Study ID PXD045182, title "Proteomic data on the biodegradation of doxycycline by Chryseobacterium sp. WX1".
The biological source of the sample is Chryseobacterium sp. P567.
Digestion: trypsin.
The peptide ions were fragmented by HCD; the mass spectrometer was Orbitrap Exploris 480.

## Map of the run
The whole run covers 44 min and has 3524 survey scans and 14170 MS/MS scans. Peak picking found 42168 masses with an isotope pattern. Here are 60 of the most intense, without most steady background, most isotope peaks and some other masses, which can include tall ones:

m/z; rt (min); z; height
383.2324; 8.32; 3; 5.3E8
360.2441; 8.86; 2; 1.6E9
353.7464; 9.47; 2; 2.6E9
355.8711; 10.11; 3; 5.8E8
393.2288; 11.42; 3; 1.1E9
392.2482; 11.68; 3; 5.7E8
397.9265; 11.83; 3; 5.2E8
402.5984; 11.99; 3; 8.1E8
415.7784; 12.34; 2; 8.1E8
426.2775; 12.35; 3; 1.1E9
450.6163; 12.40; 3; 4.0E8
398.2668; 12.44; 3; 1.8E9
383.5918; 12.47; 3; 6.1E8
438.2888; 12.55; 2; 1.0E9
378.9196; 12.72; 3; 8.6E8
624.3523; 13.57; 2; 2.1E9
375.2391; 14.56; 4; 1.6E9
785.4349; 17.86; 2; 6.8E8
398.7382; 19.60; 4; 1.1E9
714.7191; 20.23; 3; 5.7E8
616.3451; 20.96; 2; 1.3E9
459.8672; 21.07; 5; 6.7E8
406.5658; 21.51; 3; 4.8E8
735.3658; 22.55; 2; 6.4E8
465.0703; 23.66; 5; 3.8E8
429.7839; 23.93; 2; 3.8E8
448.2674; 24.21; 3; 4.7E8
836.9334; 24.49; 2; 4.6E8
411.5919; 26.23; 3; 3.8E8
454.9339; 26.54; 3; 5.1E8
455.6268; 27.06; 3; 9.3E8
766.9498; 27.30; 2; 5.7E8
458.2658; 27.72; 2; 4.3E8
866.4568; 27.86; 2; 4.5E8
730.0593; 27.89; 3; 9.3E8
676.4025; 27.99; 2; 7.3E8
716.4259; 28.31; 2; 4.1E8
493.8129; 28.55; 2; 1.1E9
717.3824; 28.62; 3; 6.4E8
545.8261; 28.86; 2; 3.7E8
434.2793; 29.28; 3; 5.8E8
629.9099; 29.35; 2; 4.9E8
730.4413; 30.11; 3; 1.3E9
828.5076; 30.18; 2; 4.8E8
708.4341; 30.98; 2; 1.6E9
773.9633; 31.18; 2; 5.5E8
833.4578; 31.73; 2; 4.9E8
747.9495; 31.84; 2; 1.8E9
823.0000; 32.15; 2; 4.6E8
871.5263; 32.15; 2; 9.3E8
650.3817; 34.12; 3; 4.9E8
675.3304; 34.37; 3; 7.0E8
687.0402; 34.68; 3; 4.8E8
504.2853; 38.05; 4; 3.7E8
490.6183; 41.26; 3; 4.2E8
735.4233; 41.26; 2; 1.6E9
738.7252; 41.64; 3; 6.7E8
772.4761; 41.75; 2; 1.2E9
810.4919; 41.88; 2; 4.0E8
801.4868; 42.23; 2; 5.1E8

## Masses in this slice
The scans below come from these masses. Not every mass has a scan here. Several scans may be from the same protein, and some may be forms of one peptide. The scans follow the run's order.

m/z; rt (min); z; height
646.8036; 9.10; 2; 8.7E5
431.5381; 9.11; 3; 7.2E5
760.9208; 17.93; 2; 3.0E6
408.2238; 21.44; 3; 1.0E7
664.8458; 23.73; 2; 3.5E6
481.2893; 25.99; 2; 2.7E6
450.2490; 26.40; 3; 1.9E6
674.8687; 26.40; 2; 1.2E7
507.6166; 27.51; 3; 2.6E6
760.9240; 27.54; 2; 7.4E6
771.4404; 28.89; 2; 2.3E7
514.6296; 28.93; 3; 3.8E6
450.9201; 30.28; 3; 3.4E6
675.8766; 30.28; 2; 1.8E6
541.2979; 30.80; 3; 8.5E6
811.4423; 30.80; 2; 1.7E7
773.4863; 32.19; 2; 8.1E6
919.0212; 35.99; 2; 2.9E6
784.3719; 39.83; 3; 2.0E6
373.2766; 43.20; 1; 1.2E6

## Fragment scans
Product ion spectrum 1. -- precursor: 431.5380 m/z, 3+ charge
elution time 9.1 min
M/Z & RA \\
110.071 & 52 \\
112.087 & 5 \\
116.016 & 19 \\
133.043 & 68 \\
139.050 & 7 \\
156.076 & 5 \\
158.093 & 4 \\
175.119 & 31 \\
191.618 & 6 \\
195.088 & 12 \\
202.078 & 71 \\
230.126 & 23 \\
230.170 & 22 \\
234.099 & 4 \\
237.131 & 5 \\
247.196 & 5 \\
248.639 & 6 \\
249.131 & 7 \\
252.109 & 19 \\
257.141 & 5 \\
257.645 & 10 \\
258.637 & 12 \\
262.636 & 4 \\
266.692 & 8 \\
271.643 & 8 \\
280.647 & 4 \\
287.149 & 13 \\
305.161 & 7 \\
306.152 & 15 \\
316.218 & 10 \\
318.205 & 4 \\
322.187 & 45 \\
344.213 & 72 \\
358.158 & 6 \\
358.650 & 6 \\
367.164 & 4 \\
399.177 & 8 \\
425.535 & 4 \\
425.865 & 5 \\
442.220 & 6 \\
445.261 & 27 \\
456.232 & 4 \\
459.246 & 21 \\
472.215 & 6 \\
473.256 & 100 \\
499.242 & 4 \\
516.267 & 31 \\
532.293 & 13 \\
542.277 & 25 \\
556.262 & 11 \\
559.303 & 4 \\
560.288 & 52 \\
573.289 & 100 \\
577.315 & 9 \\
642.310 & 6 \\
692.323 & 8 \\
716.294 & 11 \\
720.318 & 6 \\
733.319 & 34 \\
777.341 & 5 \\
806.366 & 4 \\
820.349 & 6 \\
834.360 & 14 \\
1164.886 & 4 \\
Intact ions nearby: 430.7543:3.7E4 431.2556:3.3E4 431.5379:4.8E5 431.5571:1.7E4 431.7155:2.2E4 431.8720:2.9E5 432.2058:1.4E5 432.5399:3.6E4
Likeliest peptide: [TMT6plex]-NESC[Carbamidomethyl]GGHFR (very high, 99%)
Identified fragments:
| m/z | ion |
|---|---|
| 175.12 | y1 |
| 322.19 | y2 |
| 459.25 | y3 |
| 230.13 | y3²⁺ |
| 516.27 | y4 |
| 258.64 | y4²⁺ |
| 573.29 | y5 |
| 287.15 | y5²⁺ |
| 733.32 | y6 |
| 367.16 | y6²⁺ |
| 820.35 | y7 |
| 344.21 | b1 |
| 473.26 | b2 |
| 560.29 | b3 |
| 720.32 | b4 |
| 777.34 | b5 |
| 834.36 | b6 |
| 158.09 | y1-NH3 |
| 305.16 | y2-NH3 |
| 442.22 | y3-NH3 |
| 499.24 | y4-NH3 |
| 556.26 | y5-NH3 |
| 716.29 | y6-NH3 |
| 358.65 | y6-NH3²⁺ |
| 456.23 | b2-NH3 |
| 542.28 | b3-H2O |
| 316.22 | a1 |
| 445.26 | a2 |
| 532.29 | a3 |
| 692.32 | a4 |
| 806.37 | a6 |
| 425.54 | precursor-H2O³⁺ |
| 425.87 | precursor-NH3³⁺ |
| 195.09 | int. GH |
| 252.11 | int. GGH |
| 399.18 | int. GGHF |
| 110.07 | immonium H |
| 112.09 | immonium R-NH3 |
| 133.04 | immonium C(cam) |
| 230.17 | intact tag |

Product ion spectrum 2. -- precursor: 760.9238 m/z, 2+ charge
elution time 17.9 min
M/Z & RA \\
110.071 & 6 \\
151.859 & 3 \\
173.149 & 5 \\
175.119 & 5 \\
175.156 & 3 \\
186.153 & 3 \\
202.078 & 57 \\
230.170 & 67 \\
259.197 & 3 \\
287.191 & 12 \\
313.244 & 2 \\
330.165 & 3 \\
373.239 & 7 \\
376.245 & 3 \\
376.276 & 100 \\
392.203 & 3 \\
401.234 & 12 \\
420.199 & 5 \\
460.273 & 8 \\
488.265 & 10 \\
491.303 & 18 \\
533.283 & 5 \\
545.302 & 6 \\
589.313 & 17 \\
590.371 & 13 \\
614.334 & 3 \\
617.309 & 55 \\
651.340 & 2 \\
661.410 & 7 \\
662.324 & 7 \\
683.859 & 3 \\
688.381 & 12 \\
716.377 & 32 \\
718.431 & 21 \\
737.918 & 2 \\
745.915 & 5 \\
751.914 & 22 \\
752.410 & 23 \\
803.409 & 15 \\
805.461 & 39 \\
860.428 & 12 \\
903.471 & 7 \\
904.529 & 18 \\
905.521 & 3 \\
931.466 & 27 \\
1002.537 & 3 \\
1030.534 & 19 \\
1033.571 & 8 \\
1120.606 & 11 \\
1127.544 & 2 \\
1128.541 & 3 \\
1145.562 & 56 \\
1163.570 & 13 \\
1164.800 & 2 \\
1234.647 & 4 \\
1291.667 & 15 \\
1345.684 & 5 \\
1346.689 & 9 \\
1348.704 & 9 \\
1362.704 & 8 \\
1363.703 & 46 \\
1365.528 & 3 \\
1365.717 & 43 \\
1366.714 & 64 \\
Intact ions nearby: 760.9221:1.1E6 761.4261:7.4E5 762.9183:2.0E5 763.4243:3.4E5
Likeliest peptide: [TMT6plex]-GNSEVSGAVDK[TMT6plex] (high, 90%)
Identified fragments:
| m/z | ion |
|---|---|
| 376.28 | y1 |
| 491.30 | y2 |
| 590.37 | y3 |
| 661.41 | y4 |
| 718.43 | y5 |
| 805.46 | y6 |
| 904.53 | y7 |
| 1033.57 | y8 |
| 1120.61 | y9 |
| 1234.65 | y10 |
| 287.19 | b1 |
| 401.23 | b2 |
| 488.27 | b3 |
| 617.31 | b4 |
| 716.38 | b5 |
| 803.41 | b6 |
| 860.43 | b7 |
| 931.47 | b8 |
| 1030.53 | b9 |
| 1145.56 | b10 |
| 1127.54 | b10-H2O |
| 1128.54 | b10-NH3 |
| 259.20 | a1 |
| 373.24 | a2 |
| 460.27 | a3 |
| 589.31 | a4 |
| 688.38 | a5 |
| 903.47 | a8 |
| 1002.54 | a9 |
| 751.91 | precursor-H2O²⁺ |
| 752.41 | precursor-NH3²⁺ |
| 230.17 | intact tag |

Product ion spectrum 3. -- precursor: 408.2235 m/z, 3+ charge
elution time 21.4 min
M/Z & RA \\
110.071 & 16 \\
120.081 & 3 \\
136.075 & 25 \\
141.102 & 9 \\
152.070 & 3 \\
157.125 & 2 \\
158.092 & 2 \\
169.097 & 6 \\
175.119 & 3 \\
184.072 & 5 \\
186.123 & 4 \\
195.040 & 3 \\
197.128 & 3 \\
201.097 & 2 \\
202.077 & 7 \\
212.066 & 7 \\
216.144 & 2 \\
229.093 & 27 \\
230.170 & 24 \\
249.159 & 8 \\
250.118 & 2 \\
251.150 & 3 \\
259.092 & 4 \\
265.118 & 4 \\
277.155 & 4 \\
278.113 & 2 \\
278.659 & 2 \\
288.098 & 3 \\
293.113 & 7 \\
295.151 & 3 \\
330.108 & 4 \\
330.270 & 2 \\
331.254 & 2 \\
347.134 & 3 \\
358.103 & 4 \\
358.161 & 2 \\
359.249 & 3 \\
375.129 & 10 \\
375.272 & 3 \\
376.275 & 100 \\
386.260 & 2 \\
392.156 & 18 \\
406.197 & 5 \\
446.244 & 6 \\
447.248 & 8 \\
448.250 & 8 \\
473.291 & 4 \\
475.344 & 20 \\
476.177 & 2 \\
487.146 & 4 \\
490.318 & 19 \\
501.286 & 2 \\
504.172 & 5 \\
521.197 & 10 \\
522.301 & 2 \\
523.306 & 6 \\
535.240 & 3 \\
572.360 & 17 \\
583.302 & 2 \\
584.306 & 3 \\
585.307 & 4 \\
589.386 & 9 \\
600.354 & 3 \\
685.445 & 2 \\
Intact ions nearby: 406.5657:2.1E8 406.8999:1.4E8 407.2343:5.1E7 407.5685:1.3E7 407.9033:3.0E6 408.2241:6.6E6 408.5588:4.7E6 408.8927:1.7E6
Likeliest peptide: NNYEINVK[TMT6plex] (high, 90%)
Identified fragments:
| m/z | ion |
|---|---|
| 376.28 | y1 |
| 475.34 | y2 |
| 589.39 | y3 |
| 229.09 | b2 |
| 392.16 | b3 |
| 521.20 | b4 |
| 359.25 | y1-NH3 |
| 572.36 | y3-NH3 |
| 685.45 | y4-NH3 |
| 212.07 | b2-NH3 |
| 375.13 | b3-NH3 |
| 504.17 | b4-NH3 |
| 201.10 | a2 |
| 250.12 | int. NY-CO |
| 265.12 | int. YE-CO |
| 278.11 | int. NY |
| 293.11 | int. YE |
| 406.20 | int. YEI |
| 136.08 | immonium Y |
| 230.17 | intact tag |

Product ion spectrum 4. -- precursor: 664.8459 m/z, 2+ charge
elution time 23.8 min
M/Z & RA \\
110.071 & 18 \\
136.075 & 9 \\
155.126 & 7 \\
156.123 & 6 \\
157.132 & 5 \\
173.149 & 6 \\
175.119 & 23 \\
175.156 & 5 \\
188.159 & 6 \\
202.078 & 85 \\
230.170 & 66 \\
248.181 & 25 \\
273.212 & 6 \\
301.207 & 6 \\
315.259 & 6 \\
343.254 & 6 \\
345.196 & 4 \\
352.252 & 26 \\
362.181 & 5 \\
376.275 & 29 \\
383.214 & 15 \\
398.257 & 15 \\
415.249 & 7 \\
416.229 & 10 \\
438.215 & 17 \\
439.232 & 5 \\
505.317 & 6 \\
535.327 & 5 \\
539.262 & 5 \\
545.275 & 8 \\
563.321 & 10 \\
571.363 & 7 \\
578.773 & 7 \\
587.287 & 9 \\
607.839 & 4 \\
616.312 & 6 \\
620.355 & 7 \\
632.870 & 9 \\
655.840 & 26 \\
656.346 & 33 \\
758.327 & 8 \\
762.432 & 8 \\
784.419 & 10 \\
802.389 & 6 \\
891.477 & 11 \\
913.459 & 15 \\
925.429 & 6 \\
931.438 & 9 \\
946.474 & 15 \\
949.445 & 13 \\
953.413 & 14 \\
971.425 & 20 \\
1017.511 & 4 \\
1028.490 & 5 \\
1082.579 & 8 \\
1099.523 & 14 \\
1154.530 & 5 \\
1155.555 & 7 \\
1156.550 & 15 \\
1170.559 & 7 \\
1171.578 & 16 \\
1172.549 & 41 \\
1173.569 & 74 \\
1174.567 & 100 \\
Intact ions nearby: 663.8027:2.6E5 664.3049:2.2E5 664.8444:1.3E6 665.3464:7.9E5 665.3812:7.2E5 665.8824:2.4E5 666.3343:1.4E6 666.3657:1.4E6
Likeliest peptide: [TMT6plex]-IIDMEDAHR (low, 55%)
Identified fragments:
| m/z | ion |
|---|---|
| 175.12 | y1 |
| 383.21 | y3 |
| 758.33 | y6 |
| 343.25 | b1 |
| 571.36 | b3 |
| 946.47 | b6 |
| 1017.51 | b7 |
| 315.26 | a1 |
| 655.84 | precursor-H2O²⁺ |
| 110.07 | immonium H |
| 230.17 | intact tag |
| 656.35 | precursor-H2O²⁺+i |

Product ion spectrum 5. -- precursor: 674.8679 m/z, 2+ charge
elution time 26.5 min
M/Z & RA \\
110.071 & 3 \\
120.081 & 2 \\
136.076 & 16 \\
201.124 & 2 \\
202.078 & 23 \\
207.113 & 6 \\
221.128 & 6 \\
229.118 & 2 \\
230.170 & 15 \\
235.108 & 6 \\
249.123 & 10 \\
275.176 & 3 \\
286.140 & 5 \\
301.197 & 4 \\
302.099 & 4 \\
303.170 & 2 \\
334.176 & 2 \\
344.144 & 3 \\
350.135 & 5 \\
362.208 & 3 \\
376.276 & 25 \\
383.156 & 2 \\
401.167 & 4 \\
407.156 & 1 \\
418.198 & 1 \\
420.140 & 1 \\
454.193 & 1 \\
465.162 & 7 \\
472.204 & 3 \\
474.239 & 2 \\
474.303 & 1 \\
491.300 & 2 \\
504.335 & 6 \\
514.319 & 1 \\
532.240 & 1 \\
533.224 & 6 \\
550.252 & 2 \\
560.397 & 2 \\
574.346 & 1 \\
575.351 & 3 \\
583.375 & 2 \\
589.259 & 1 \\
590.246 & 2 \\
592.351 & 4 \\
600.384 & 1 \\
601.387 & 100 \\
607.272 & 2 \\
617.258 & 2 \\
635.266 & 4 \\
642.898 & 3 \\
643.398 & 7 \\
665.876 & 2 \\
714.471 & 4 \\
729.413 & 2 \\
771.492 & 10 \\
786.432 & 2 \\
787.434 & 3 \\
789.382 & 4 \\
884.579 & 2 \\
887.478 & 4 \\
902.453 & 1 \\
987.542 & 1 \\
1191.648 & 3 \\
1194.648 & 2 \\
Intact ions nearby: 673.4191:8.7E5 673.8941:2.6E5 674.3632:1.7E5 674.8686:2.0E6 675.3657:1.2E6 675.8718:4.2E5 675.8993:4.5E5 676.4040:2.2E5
Likeliest peptide: YADDLGIPQK[TMT6plex] (very high, 99%)
Identified fragments:
| m/z | ion |
|---|---|
| 376.28 | y1 |
| 504.34 | y2 |
| 601.39 | y3 |
| 714.47 | y4 |
| 771.49 | y5 |
| 884.58 | y6 |
| 235.11 | b2 |
| 350.14 | b3 |
| 465.16 | b4 |
| 635.27 | b6 |
| 583.38 | y3-H2O |
| 491.30 | y7-H2O²⁺ |
| 617.26 | b6-H2O |
| 207.11 | a2 |
| 607.27 | a6 |
| 201.12 | int. DL-CO |
| 229.12 | int. DL |
| 286.14 | int. DLG |
| 302.10 | int. ADD |
| 344.14 | int. DDL |
| 401.17 | int. DDLG |
| 136.08 | immonium Y |
| 230.17 | intact tag |

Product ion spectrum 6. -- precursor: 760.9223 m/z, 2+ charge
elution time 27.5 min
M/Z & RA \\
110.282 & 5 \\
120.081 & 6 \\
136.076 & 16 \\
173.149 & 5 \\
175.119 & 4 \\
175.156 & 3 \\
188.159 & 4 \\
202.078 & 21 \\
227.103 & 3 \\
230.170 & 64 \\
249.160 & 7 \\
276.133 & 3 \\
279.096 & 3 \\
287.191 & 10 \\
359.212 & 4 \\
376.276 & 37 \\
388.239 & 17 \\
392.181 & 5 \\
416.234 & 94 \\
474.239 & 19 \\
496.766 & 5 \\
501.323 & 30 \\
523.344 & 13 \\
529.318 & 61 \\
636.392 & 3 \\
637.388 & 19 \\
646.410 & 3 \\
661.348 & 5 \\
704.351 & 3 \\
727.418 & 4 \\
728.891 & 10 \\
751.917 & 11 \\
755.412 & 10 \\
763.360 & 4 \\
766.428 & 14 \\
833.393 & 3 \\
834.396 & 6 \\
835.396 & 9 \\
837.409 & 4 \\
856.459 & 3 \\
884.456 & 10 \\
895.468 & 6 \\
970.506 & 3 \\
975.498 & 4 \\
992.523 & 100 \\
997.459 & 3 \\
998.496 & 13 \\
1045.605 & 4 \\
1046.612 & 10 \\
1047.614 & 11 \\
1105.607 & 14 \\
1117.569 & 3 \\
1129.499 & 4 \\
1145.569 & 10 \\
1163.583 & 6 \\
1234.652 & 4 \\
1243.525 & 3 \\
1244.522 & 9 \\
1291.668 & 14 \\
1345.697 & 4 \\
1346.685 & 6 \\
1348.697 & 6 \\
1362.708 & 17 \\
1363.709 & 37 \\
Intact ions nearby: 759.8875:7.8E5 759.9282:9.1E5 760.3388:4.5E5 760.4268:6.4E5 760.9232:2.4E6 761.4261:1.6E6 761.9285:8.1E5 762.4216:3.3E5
Likeliest peptide: [TMT6plex]-GEIPEENFK[TMT6plex] (very high, 99%)
Identified fragments:
| m/z | ion |
|---|---|
| 376.28 | y1 |
| 523.34 | y2 |
| 637.39 | y3 |
| 766.43 | y4 |
| 895.47 | y5 |
| 992.52 | y6 |
| 496.77 | y6²⁺ |
| 1105.61 | y7 |
| 1234.65 | y8 |
| 287.19 | b1 |
| 416.23 | b2 |
| 529.32 | b3 |
| 755.41 | b5 |
| 884.46 | b6 |
| 998.50 | b7 |
| 1145.57 | b8 |
| 975.50 | y6-NH3 |
| 388.24 | a2 |
| 501.32 | a3 |
| 727.42 | a5 |
| 856.46 | a6 |
| 970.51 | a7 |
| 1117.57 | a8 |
| 751.92 | precursor-H2O²⁺ |
| 227.10 | int. PE |
| 120.08 | immonium F |
| 230.17 | intact tag |

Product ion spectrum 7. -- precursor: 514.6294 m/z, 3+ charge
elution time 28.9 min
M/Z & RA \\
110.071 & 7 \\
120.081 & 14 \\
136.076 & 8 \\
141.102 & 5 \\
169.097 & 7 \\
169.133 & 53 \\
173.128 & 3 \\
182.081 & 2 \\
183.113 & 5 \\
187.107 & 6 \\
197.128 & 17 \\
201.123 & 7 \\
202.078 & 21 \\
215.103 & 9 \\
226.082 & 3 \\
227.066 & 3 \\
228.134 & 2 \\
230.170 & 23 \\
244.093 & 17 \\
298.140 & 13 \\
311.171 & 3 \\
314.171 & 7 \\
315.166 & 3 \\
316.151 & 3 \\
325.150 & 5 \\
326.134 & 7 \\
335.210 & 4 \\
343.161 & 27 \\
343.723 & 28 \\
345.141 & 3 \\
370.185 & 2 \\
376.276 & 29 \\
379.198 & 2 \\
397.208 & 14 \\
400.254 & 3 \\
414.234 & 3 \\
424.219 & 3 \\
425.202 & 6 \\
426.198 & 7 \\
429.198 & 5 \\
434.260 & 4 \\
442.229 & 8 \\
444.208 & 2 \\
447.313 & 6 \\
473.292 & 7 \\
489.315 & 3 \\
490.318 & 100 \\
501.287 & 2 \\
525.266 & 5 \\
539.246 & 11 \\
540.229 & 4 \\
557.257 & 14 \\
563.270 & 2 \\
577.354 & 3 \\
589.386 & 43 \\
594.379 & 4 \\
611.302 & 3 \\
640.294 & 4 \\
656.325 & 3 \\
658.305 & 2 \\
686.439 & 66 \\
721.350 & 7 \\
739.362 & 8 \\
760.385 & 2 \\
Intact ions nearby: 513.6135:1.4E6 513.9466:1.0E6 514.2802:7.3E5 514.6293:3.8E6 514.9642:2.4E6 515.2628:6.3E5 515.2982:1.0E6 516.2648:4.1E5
Likeliest peptide: QDVVDVTVPVNK[TMT6plex] (very high, 99%)
Identified fragments:
| m/z | ion |
|---|---|
| 376.28 | y1 |
| 490.32 | y2 |
| 589.39 | y3 |
| 686.44 | y4 |
| 343.72 | y4²⁺ |
| 244.09 | b2 |
| 343.16 | b3 |
| 442.23 | b4 |
| 557.26 | b5 |
| 656.33 | b6 |
| 473.29 | y2-NH3 |
| 335.21 | y4-NH3²⁺ |
| 226.08 | b2-H2O |
| 227.07 | b2-NH3 |
| 325.15 | b3-H2O |
| 326.13 | b3-NH3 |
| 424.22 | b4-H2O |
| 425.20 | b4-NH3 |
| 539.25 | b5-H2O |
| 540.23 | b5-NH3 |
| 739.36 | b7-H2O |
| 315.17 | a3 |
| 414.23 | a4 |
| 169.13 | int. VP-CO |
| 173.13 | int. VT-CO |
| 183.11 | int. VT-H2O |
| 187.11 | int. DV-CO |
| 197.13 | int. VP |
| 201.12 | int. VT |
| 215.10 | int. DV |
| 298.14 | int. DVT-H2O |
| 311.17 | int. PVN |
| 314.17 | int. DVV |
| 316.15 | int. DVT |
| 429.20 | int. DVVD |
| 230.17 | intact tag |

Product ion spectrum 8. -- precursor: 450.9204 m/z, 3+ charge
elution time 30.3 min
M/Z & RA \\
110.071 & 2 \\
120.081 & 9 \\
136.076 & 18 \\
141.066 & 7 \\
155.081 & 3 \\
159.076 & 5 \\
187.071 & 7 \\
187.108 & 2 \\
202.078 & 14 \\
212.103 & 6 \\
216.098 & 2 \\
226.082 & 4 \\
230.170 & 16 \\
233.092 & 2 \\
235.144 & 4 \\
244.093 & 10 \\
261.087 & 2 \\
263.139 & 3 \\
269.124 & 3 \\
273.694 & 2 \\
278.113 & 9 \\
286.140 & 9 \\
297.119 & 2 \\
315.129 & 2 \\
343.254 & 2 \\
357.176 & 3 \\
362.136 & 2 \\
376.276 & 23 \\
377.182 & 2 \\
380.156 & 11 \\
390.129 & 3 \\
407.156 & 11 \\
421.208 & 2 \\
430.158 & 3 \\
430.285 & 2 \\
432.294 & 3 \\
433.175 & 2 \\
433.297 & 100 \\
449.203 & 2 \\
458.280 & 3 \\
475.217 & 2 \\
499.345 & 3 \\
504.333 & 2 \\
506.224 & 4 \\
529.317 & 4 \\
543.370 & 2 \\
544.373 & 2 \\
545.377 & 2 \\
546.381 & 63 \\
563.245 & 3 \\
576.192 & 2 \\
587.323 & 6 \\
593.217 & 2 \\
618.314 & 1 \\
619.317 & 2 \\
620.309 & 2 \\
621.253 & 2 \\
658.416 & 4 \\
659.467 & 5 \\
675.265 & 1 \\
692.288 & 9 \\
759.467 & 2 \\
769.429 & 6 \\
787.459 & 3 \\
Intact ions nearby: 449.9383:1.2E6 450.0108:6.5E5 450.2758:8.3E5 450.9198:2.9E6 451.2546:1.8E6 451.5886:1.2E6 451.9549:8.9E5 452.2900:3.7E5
Likeliest peptide: ADVYNEIIGK[TMT6plex] (very high, 99%)
Identified fragments:
| m/z | ion |
|---|---|
| 376.28 | y1 |
| 433.30 | y2 |
| 546.38 | y3 |
| 273.69 | y3²⁺ |
| 659.47 | y4 |
| 187.07 | b2 |
| 286.14 | b3 |
| 449.20 | b4 |
| 563.25 | b5 |
| 692.29 | b6 |
| 675.27 | b6-NH3 |
| 159.08 | a2 |
| 421.21 | a4 |
| 216.10 | int. NE-CO |
| 226.08 | int. NE-H2O |
| 235.14 | int. VY-CO |
| 244.09 | int. NE |
| 263.14 | int. VY |
| 278.11 | int. YN |
| 357.18 | int. NEI |
| 377.18 | int. VYN |
| 407.16 | int. YNE |
| 506.22 | int. VYNE |
| 136.08 | immonium Y |
| 230.17 | intact tag |

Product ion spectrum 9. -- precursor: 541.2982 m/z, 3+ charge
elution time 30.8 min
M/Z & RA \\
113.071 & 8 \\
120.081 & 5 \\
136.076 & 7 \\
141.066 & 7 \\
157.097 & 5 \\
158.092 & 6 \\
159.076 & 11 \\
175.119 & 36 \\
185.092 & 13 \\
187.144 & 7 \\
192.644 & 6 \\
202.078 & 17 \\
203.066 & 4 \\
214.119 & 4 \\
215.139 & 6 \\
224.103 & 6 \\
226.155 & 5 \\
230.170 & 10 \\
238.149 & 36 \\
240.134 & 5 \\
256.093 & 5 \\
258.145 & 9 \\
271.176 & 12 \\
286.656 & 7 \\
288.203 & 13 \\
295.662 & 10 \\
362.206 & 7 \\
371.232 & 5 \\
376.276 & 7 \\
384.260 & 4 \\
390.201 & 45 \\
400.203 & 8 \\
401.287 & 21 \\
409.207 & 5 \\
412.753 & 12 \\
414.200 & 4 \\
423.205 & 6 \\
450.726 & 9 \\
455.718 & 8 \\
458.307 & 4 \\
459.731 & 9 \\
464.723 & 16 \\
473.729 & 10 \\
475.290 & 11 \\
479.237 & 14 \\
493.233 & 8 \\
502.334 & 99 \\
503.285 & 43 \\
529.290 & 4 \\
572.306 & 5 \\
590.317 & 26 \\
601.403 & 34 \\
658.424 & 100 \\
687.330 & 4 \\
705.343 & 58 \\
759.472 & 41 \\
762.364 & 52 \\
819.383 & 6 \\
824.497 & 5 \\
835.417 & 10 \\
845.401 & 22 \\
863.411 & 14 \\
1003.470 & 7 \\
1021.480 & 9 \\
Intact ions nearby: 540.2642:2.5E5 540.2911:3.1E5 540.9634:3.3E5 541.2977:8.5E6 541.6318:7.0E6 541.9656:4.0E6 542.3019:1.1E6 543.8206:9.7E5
Likeliest peptide: [TMT6plex]-C[Carbamidomethyl]ISDGTTGVTLLR (very high, 99%)
Identified fragments:
| m/z | ion |
|---|---|
| 175.12 | y1 |
| 288.20 | y2 |
| 401.29 | y3 |
| 502.33 | y4 |
| 601.40 | y5 |
| 658.42 | y6 |
| 759.47 | y7 |
| 390.20 | b1 |
| 503.29 | b2 |
| 590.32 | b3 |
| 705.34 | b4 |
| 762.36 | b5 |
| 863.41 | b6 |
| 1021.48 | b8 |
| 158.09 | y1-NH3 |
| 271.18 | y2-NH3 |
| 384.26 | y3-NH3 |
| 371.23 | y7-H2O²⁺ |
| 572.31 | b3-H2O |
| 687.33 | b4-H2O |
| 845.40 | b6-H2O |
| 1003.47 | b8-H2O |
| 362.21 | a1 |
| 475.29 | a2 |
| 835.42 | a6 |
| 141.07 | int. GT-H2O |
| 157.10 | int. GV |
| 159.08 | int. GT |
| 187.14 | int. TL-CO |
| 203.07 | int. SD |
| 215.14 | int. TL |
| 240.13 | int. TGV-H2O |
| 258.15 | int. TGV |
| 230.17 | intact tag |

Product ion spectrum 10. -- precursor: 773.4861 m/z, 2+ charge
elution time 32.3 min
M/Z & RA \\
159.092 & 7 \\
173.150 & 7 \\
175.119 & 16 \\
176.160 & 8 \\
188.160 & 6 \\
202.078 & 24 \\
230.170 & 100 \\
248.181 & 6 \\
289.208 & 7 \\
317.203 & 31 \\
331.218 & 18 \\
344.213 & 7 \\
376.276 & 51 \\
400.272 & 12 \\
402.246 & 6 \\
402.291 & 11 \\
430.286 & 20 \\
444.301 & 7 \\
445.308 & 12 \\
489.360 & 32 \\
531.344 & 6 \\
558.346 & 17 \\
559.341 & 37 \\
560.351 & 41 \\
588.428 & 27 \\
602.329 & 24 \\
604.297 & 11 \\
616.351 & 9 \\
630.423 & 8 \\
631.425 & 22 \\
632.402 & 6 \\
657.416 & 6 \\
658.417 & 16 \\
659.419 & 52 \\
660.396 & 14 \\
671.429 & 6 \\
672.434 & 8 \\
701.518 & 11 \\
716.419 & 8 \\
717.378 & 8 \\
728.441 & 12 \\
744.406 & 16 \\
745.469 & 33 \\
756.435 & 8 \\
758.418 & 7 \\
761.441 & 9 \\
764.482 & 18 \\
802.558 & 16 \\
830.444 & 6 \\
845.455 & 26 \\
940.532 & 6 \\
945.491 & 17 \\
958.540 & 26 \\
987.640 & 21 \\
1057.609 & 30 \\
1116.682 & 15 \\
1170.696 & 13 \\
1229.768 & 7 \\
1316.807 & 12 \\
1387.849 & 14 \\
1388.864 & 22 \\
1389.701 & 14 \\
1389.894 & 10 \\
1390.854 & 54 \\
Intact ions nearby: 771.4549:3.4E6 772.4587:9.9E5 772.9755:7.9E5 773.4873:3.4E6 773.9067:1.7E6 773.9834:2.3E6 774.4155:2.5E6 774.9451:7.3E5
Likeliest peptide: [TMT6plex]-SIEGQTIVLK[TMT6plex] (very high, 99%)
Identified fragments:
| m/z | ion |
|---|---|
| 376.28 | y1 |
| 489.36 | y2 |
| 588.43 | y3 |
| 701.52 | y4 |
| 802.56 | y5 |
| 987.64 | y7 |
| 1116.68 | y8 |
| 1229.77 | y9 |
| 317.20 | b1 |
| 430.29 | b2 |
| 616.35 | b4 |
| 744.41 | b5 |
| 845.46 | b6 |
| 958.54 | b7 |
| 1057.61 | b8 |
| 1170.70 | b9 |
| 940.53 | b7-H2O |
| 289.21 | a1 |
| 402.29 | a2 |
| 716.42 | a5 |
| 764.48 | precursor-H2O²⁺ |
| 230.17 | intact tag |

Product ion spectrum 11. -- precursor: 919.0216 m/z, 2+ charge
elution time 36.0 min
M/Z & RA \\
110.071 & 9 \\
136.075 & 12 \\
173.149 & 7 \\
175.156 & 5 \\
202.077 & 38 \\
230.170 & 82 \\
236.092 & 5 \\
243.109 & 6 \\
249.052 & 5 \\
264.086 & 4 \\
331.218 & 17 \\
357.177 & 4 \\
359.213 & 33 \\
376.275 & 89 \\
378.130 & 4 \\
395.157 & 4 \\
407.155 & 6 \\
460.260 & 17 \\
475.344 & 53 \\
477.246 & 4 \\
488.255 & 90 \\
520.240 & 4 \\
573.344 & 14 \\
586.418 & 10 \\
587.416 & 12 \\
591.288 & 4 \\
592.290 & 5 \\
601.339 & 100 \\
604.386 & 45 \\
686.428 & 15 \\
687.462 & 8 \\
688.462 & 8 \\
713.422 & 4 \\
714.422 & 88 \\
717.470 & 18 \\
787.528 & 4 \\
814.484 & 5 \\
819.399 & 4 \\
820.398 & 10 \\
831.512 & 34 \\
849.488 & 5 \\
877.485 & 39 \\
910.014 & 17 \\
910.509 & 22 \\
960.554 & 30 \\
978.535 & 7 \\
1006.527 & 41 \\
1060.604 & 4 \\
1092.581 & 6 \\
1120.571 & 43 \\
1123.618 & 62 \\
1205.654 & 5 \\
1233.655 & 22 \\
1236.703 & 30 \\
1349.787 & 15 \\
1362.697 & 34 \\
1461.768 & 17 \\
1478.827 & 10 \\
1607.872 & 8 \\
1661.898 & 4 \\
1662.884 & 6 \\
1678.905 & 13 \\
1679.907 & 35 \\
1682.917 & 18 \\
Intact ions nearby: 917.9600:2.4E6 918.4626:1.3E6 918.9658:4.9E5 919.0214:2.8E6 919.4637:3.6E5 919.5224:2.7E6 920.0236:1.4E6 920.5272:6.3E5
Likeliest peptide: [TMT6plex]-EELIYENIEVK[TMT6plex] (very high, 99%)
Identified fragments:
| m/z | ion |
|---|---|
| 376.28 | y1 |
| 475.34 | y2 |
| 604.39 | y3 |
| 717.47 | y4 |
| 831.51 | y5 |
| 960.55 | y6 |
| 1123.62 | y7 |
| 1236.70 | y8 |
| 1349.79 | y9 |
| 1478.83 | y10 |
| 359.21 | b1 |
| 488.26 | b2 |
| 601.34 | b3 |
| 714.42 | b4 |
| 877.49 | b5 |
| 1006.53 | b6 |
| 1120.57 | b7 |
| 1233.66 | b8 |
| 1362.70 | b9 |
| 1461.77 | b10 |
| 814.48 | y5-NH3 |
| 331.22 | a1 |
| 460.26 | a2 |
| 573.34 | a3 |
| 686.43 | a4 |
| 849.49 | a5 |
| 978.54 | a6 |
| 1092.58 | a7 |
| 1205.65 | a8 |
| 910.01 | precursor-H2O²⁺ |
| 910.51 | precursor-NH3²⁺ |
| 357.18 | int. ENI |
| 407.16 | int. YEN |
| 520.24 | int. IYEN |
| 136.08 | immonium Y |
| 230.17 | intact tag |

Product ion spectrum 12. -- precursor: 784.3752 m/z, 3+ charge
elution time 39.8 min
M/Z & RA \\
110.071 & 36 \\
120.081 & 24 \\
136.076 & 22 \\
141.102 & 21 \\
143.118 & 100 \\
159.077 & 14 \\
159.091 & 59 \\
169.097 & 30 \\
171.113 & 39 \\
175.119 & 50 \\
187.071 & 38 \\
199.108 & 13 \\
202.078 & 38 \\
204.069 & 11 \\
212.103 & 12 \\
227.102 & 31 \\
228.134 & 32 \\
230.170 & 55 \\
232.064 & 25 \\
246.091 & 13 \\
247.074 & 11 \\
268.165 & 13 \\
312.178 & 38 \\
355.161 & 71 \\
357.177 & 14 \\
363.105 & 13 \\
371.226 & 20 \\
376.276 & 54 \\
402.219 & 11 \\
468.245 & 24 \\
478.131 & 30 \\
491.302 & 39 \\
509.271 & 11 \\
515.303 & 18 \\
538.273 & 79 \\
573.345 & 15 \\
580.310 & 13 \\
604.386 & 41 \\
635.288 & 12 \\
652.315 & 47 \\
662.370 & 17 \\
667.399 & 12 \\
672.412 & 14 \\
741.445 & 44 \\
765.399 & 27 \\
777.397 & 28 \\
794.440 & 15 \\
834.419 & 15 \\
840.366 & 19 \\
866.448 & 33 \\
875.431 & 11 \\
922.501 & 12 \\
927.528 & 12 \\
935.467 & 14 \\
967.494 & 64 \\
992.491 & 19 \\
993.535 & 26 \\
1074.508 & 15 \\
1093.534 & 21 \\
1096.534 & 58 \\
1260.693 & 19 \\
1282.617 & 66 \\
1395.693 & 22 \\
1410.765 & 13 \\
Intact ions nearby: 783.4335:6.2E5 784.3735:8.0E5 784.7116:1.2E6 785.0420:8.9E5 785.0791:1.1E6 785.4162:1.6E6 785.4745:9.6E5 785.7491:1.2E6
Likeliest peptide: GLGEMNPEQLWETTLNPEHR (very high, 99%)
Identified fragments:
| m/z | ion |
|---|---|
| 175.12 | y1 |
| 312.18 | y2 |
| 538.27 | y4 |
| 652.32 | y5 |
| 765.40 | y6 |
| 866.45 | y7 |
| 967.49 | y8 |
| 1096.53 | y9 |
| 1282.62 | y10 |
| 1395.69 | y11 |
| 875.43 | y14²⁺ |
| 171.11 | b2 |
| 228.13 | b3 |
| 357.18 | b4 |
| 635.29 | y5-NH3 |
| 143.12 | a2 |
| 159.08 | int. GE-CO |
| 187.07 | int. GE |
| 199.11 | int. PE-CO |
| 212.10 | int. NP |
| 227.10 | int. PE |
| 246.09 | int. MN |
| 355.16 | int. PEQ |
| 468.25 | int. PEQL |
| 110.07 | immonium H |
| 159.09 | immonium W |

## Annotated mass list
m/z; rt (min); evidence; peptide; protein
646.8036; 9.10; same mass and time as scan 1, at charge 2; [TMT6plex]-NESC[Carbamidomethyl]GGHFR; succinate dehydrogenase (A0A411DI48)
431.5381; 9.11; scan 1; [TMT6plex]-NESC[Carbamidomethyl]GGHFR; succinate dehydrogenase (A0A411DI48)
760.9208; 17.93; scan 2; [TMT6plex]-GNSEVSGAVDK[TMT6plex]; gyrB
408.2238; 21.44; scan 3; NNYEINVK[TMT6plex]; bamA
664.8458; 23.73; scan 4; [TMT6plex]-IIDMEDAHR (uncertain); Deoxyguanosinetriphosphate triphosphohydrolase (A0AAD1DYA1), if the peptide is right
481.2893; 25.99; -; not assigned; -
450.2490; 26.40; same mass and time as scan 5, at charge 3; YADDLGIPQK[TMT6plex]; gyrB
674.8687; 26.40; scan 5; YADDLGIPQK[TMT6plex]; gyrB
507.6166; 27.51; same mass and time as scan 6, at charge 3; [TMT6plex]-GEIPEENFK[TMT6plex]; Phthiocerol/phthiodiolone dimycocerosyl transferase (A0A411DKP1)
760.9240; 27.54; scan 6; [TMT6plex]-GEIPEENFK[TMT6plex]; Phthiocerol/phthiodiolone dimycocerosyl transferase (A0A411DKP1)
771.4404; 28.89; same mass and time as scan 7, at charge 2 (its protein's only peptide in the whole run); QDVVDVTVPVNK[TMT6plex]; DUF2911 domain-containing protein (A0A411DKR6) (rests on one peptide)
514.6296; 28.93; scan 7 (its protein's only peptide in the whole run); QDVVDVTVPVNK[TMT6plex]; DUF2911 domain-containing protein (A0A411DKR6) (rests on one peptide)
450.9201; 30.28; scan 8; ADVYNEIIGK[TMT6plex]; bamA
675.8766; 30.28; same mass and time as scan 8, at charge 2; ADVYNEIIGK[TMT6plex]; bamA
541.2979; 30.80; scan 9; [TMT6plex]-C[Carbamidomethyl]ISDGTTGVTLLR; Phthiocerol/phthiodiolone dimycocerosyl transferase (A0A411DKP1)
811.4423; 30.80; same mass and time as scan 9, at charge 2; [TMT6plex]-C[Carbamidomethyl]ISDGTTGVTLLR; Phthiocerol/phthiodiolone dimycocerosyl transferase (A0A411DKP1)
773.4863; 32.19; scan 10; [TMT6plex]-SIEGQTIVLK[TMT6plex]; bamA
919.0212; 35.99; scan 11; [TMT6plex]-EELIYENIEVK[TMT6plex]; succinate dehydrogenase (A0A411DI48)
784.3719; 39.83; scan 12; GLGEMNPEQLWETTLNPEHR; gyrB
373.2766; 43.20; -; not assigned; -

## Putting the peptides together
- Scans 1 and 11: 2 peptides of succinate dehydrogenase (EU348_02085, A0A411DI48, Chryseobacterium indologenes). These scans cover residues 609-617 and 655-665 of its 670 residues.
- Scans 2, 5 and 12: 3 peptides of DNA gyrase subunit B (gyrB, A0A411DLW2, Chryseobacterium indologenes). These scans cover residues 301-310, 346-356 and 582-601 of its 644 residues.
- Scans 3, 8 and 10: 3 peptides of Outer membrane protein assembly factor BamA (bamA, A0A411DNP8, Chryseobacterium indologenes). These scans cover residues 101-110, 280-287 and 674-683 of its 844 residues.
- Scans 6 and 9: 2 peptides of Phthiocerol/phthiodiolone dimycocerosyl transferase (EU348_06910, A0A411DKP1, Chryseobacterium indologenes). These scans cover residues 31-39 and 128-140 of its 417 residues.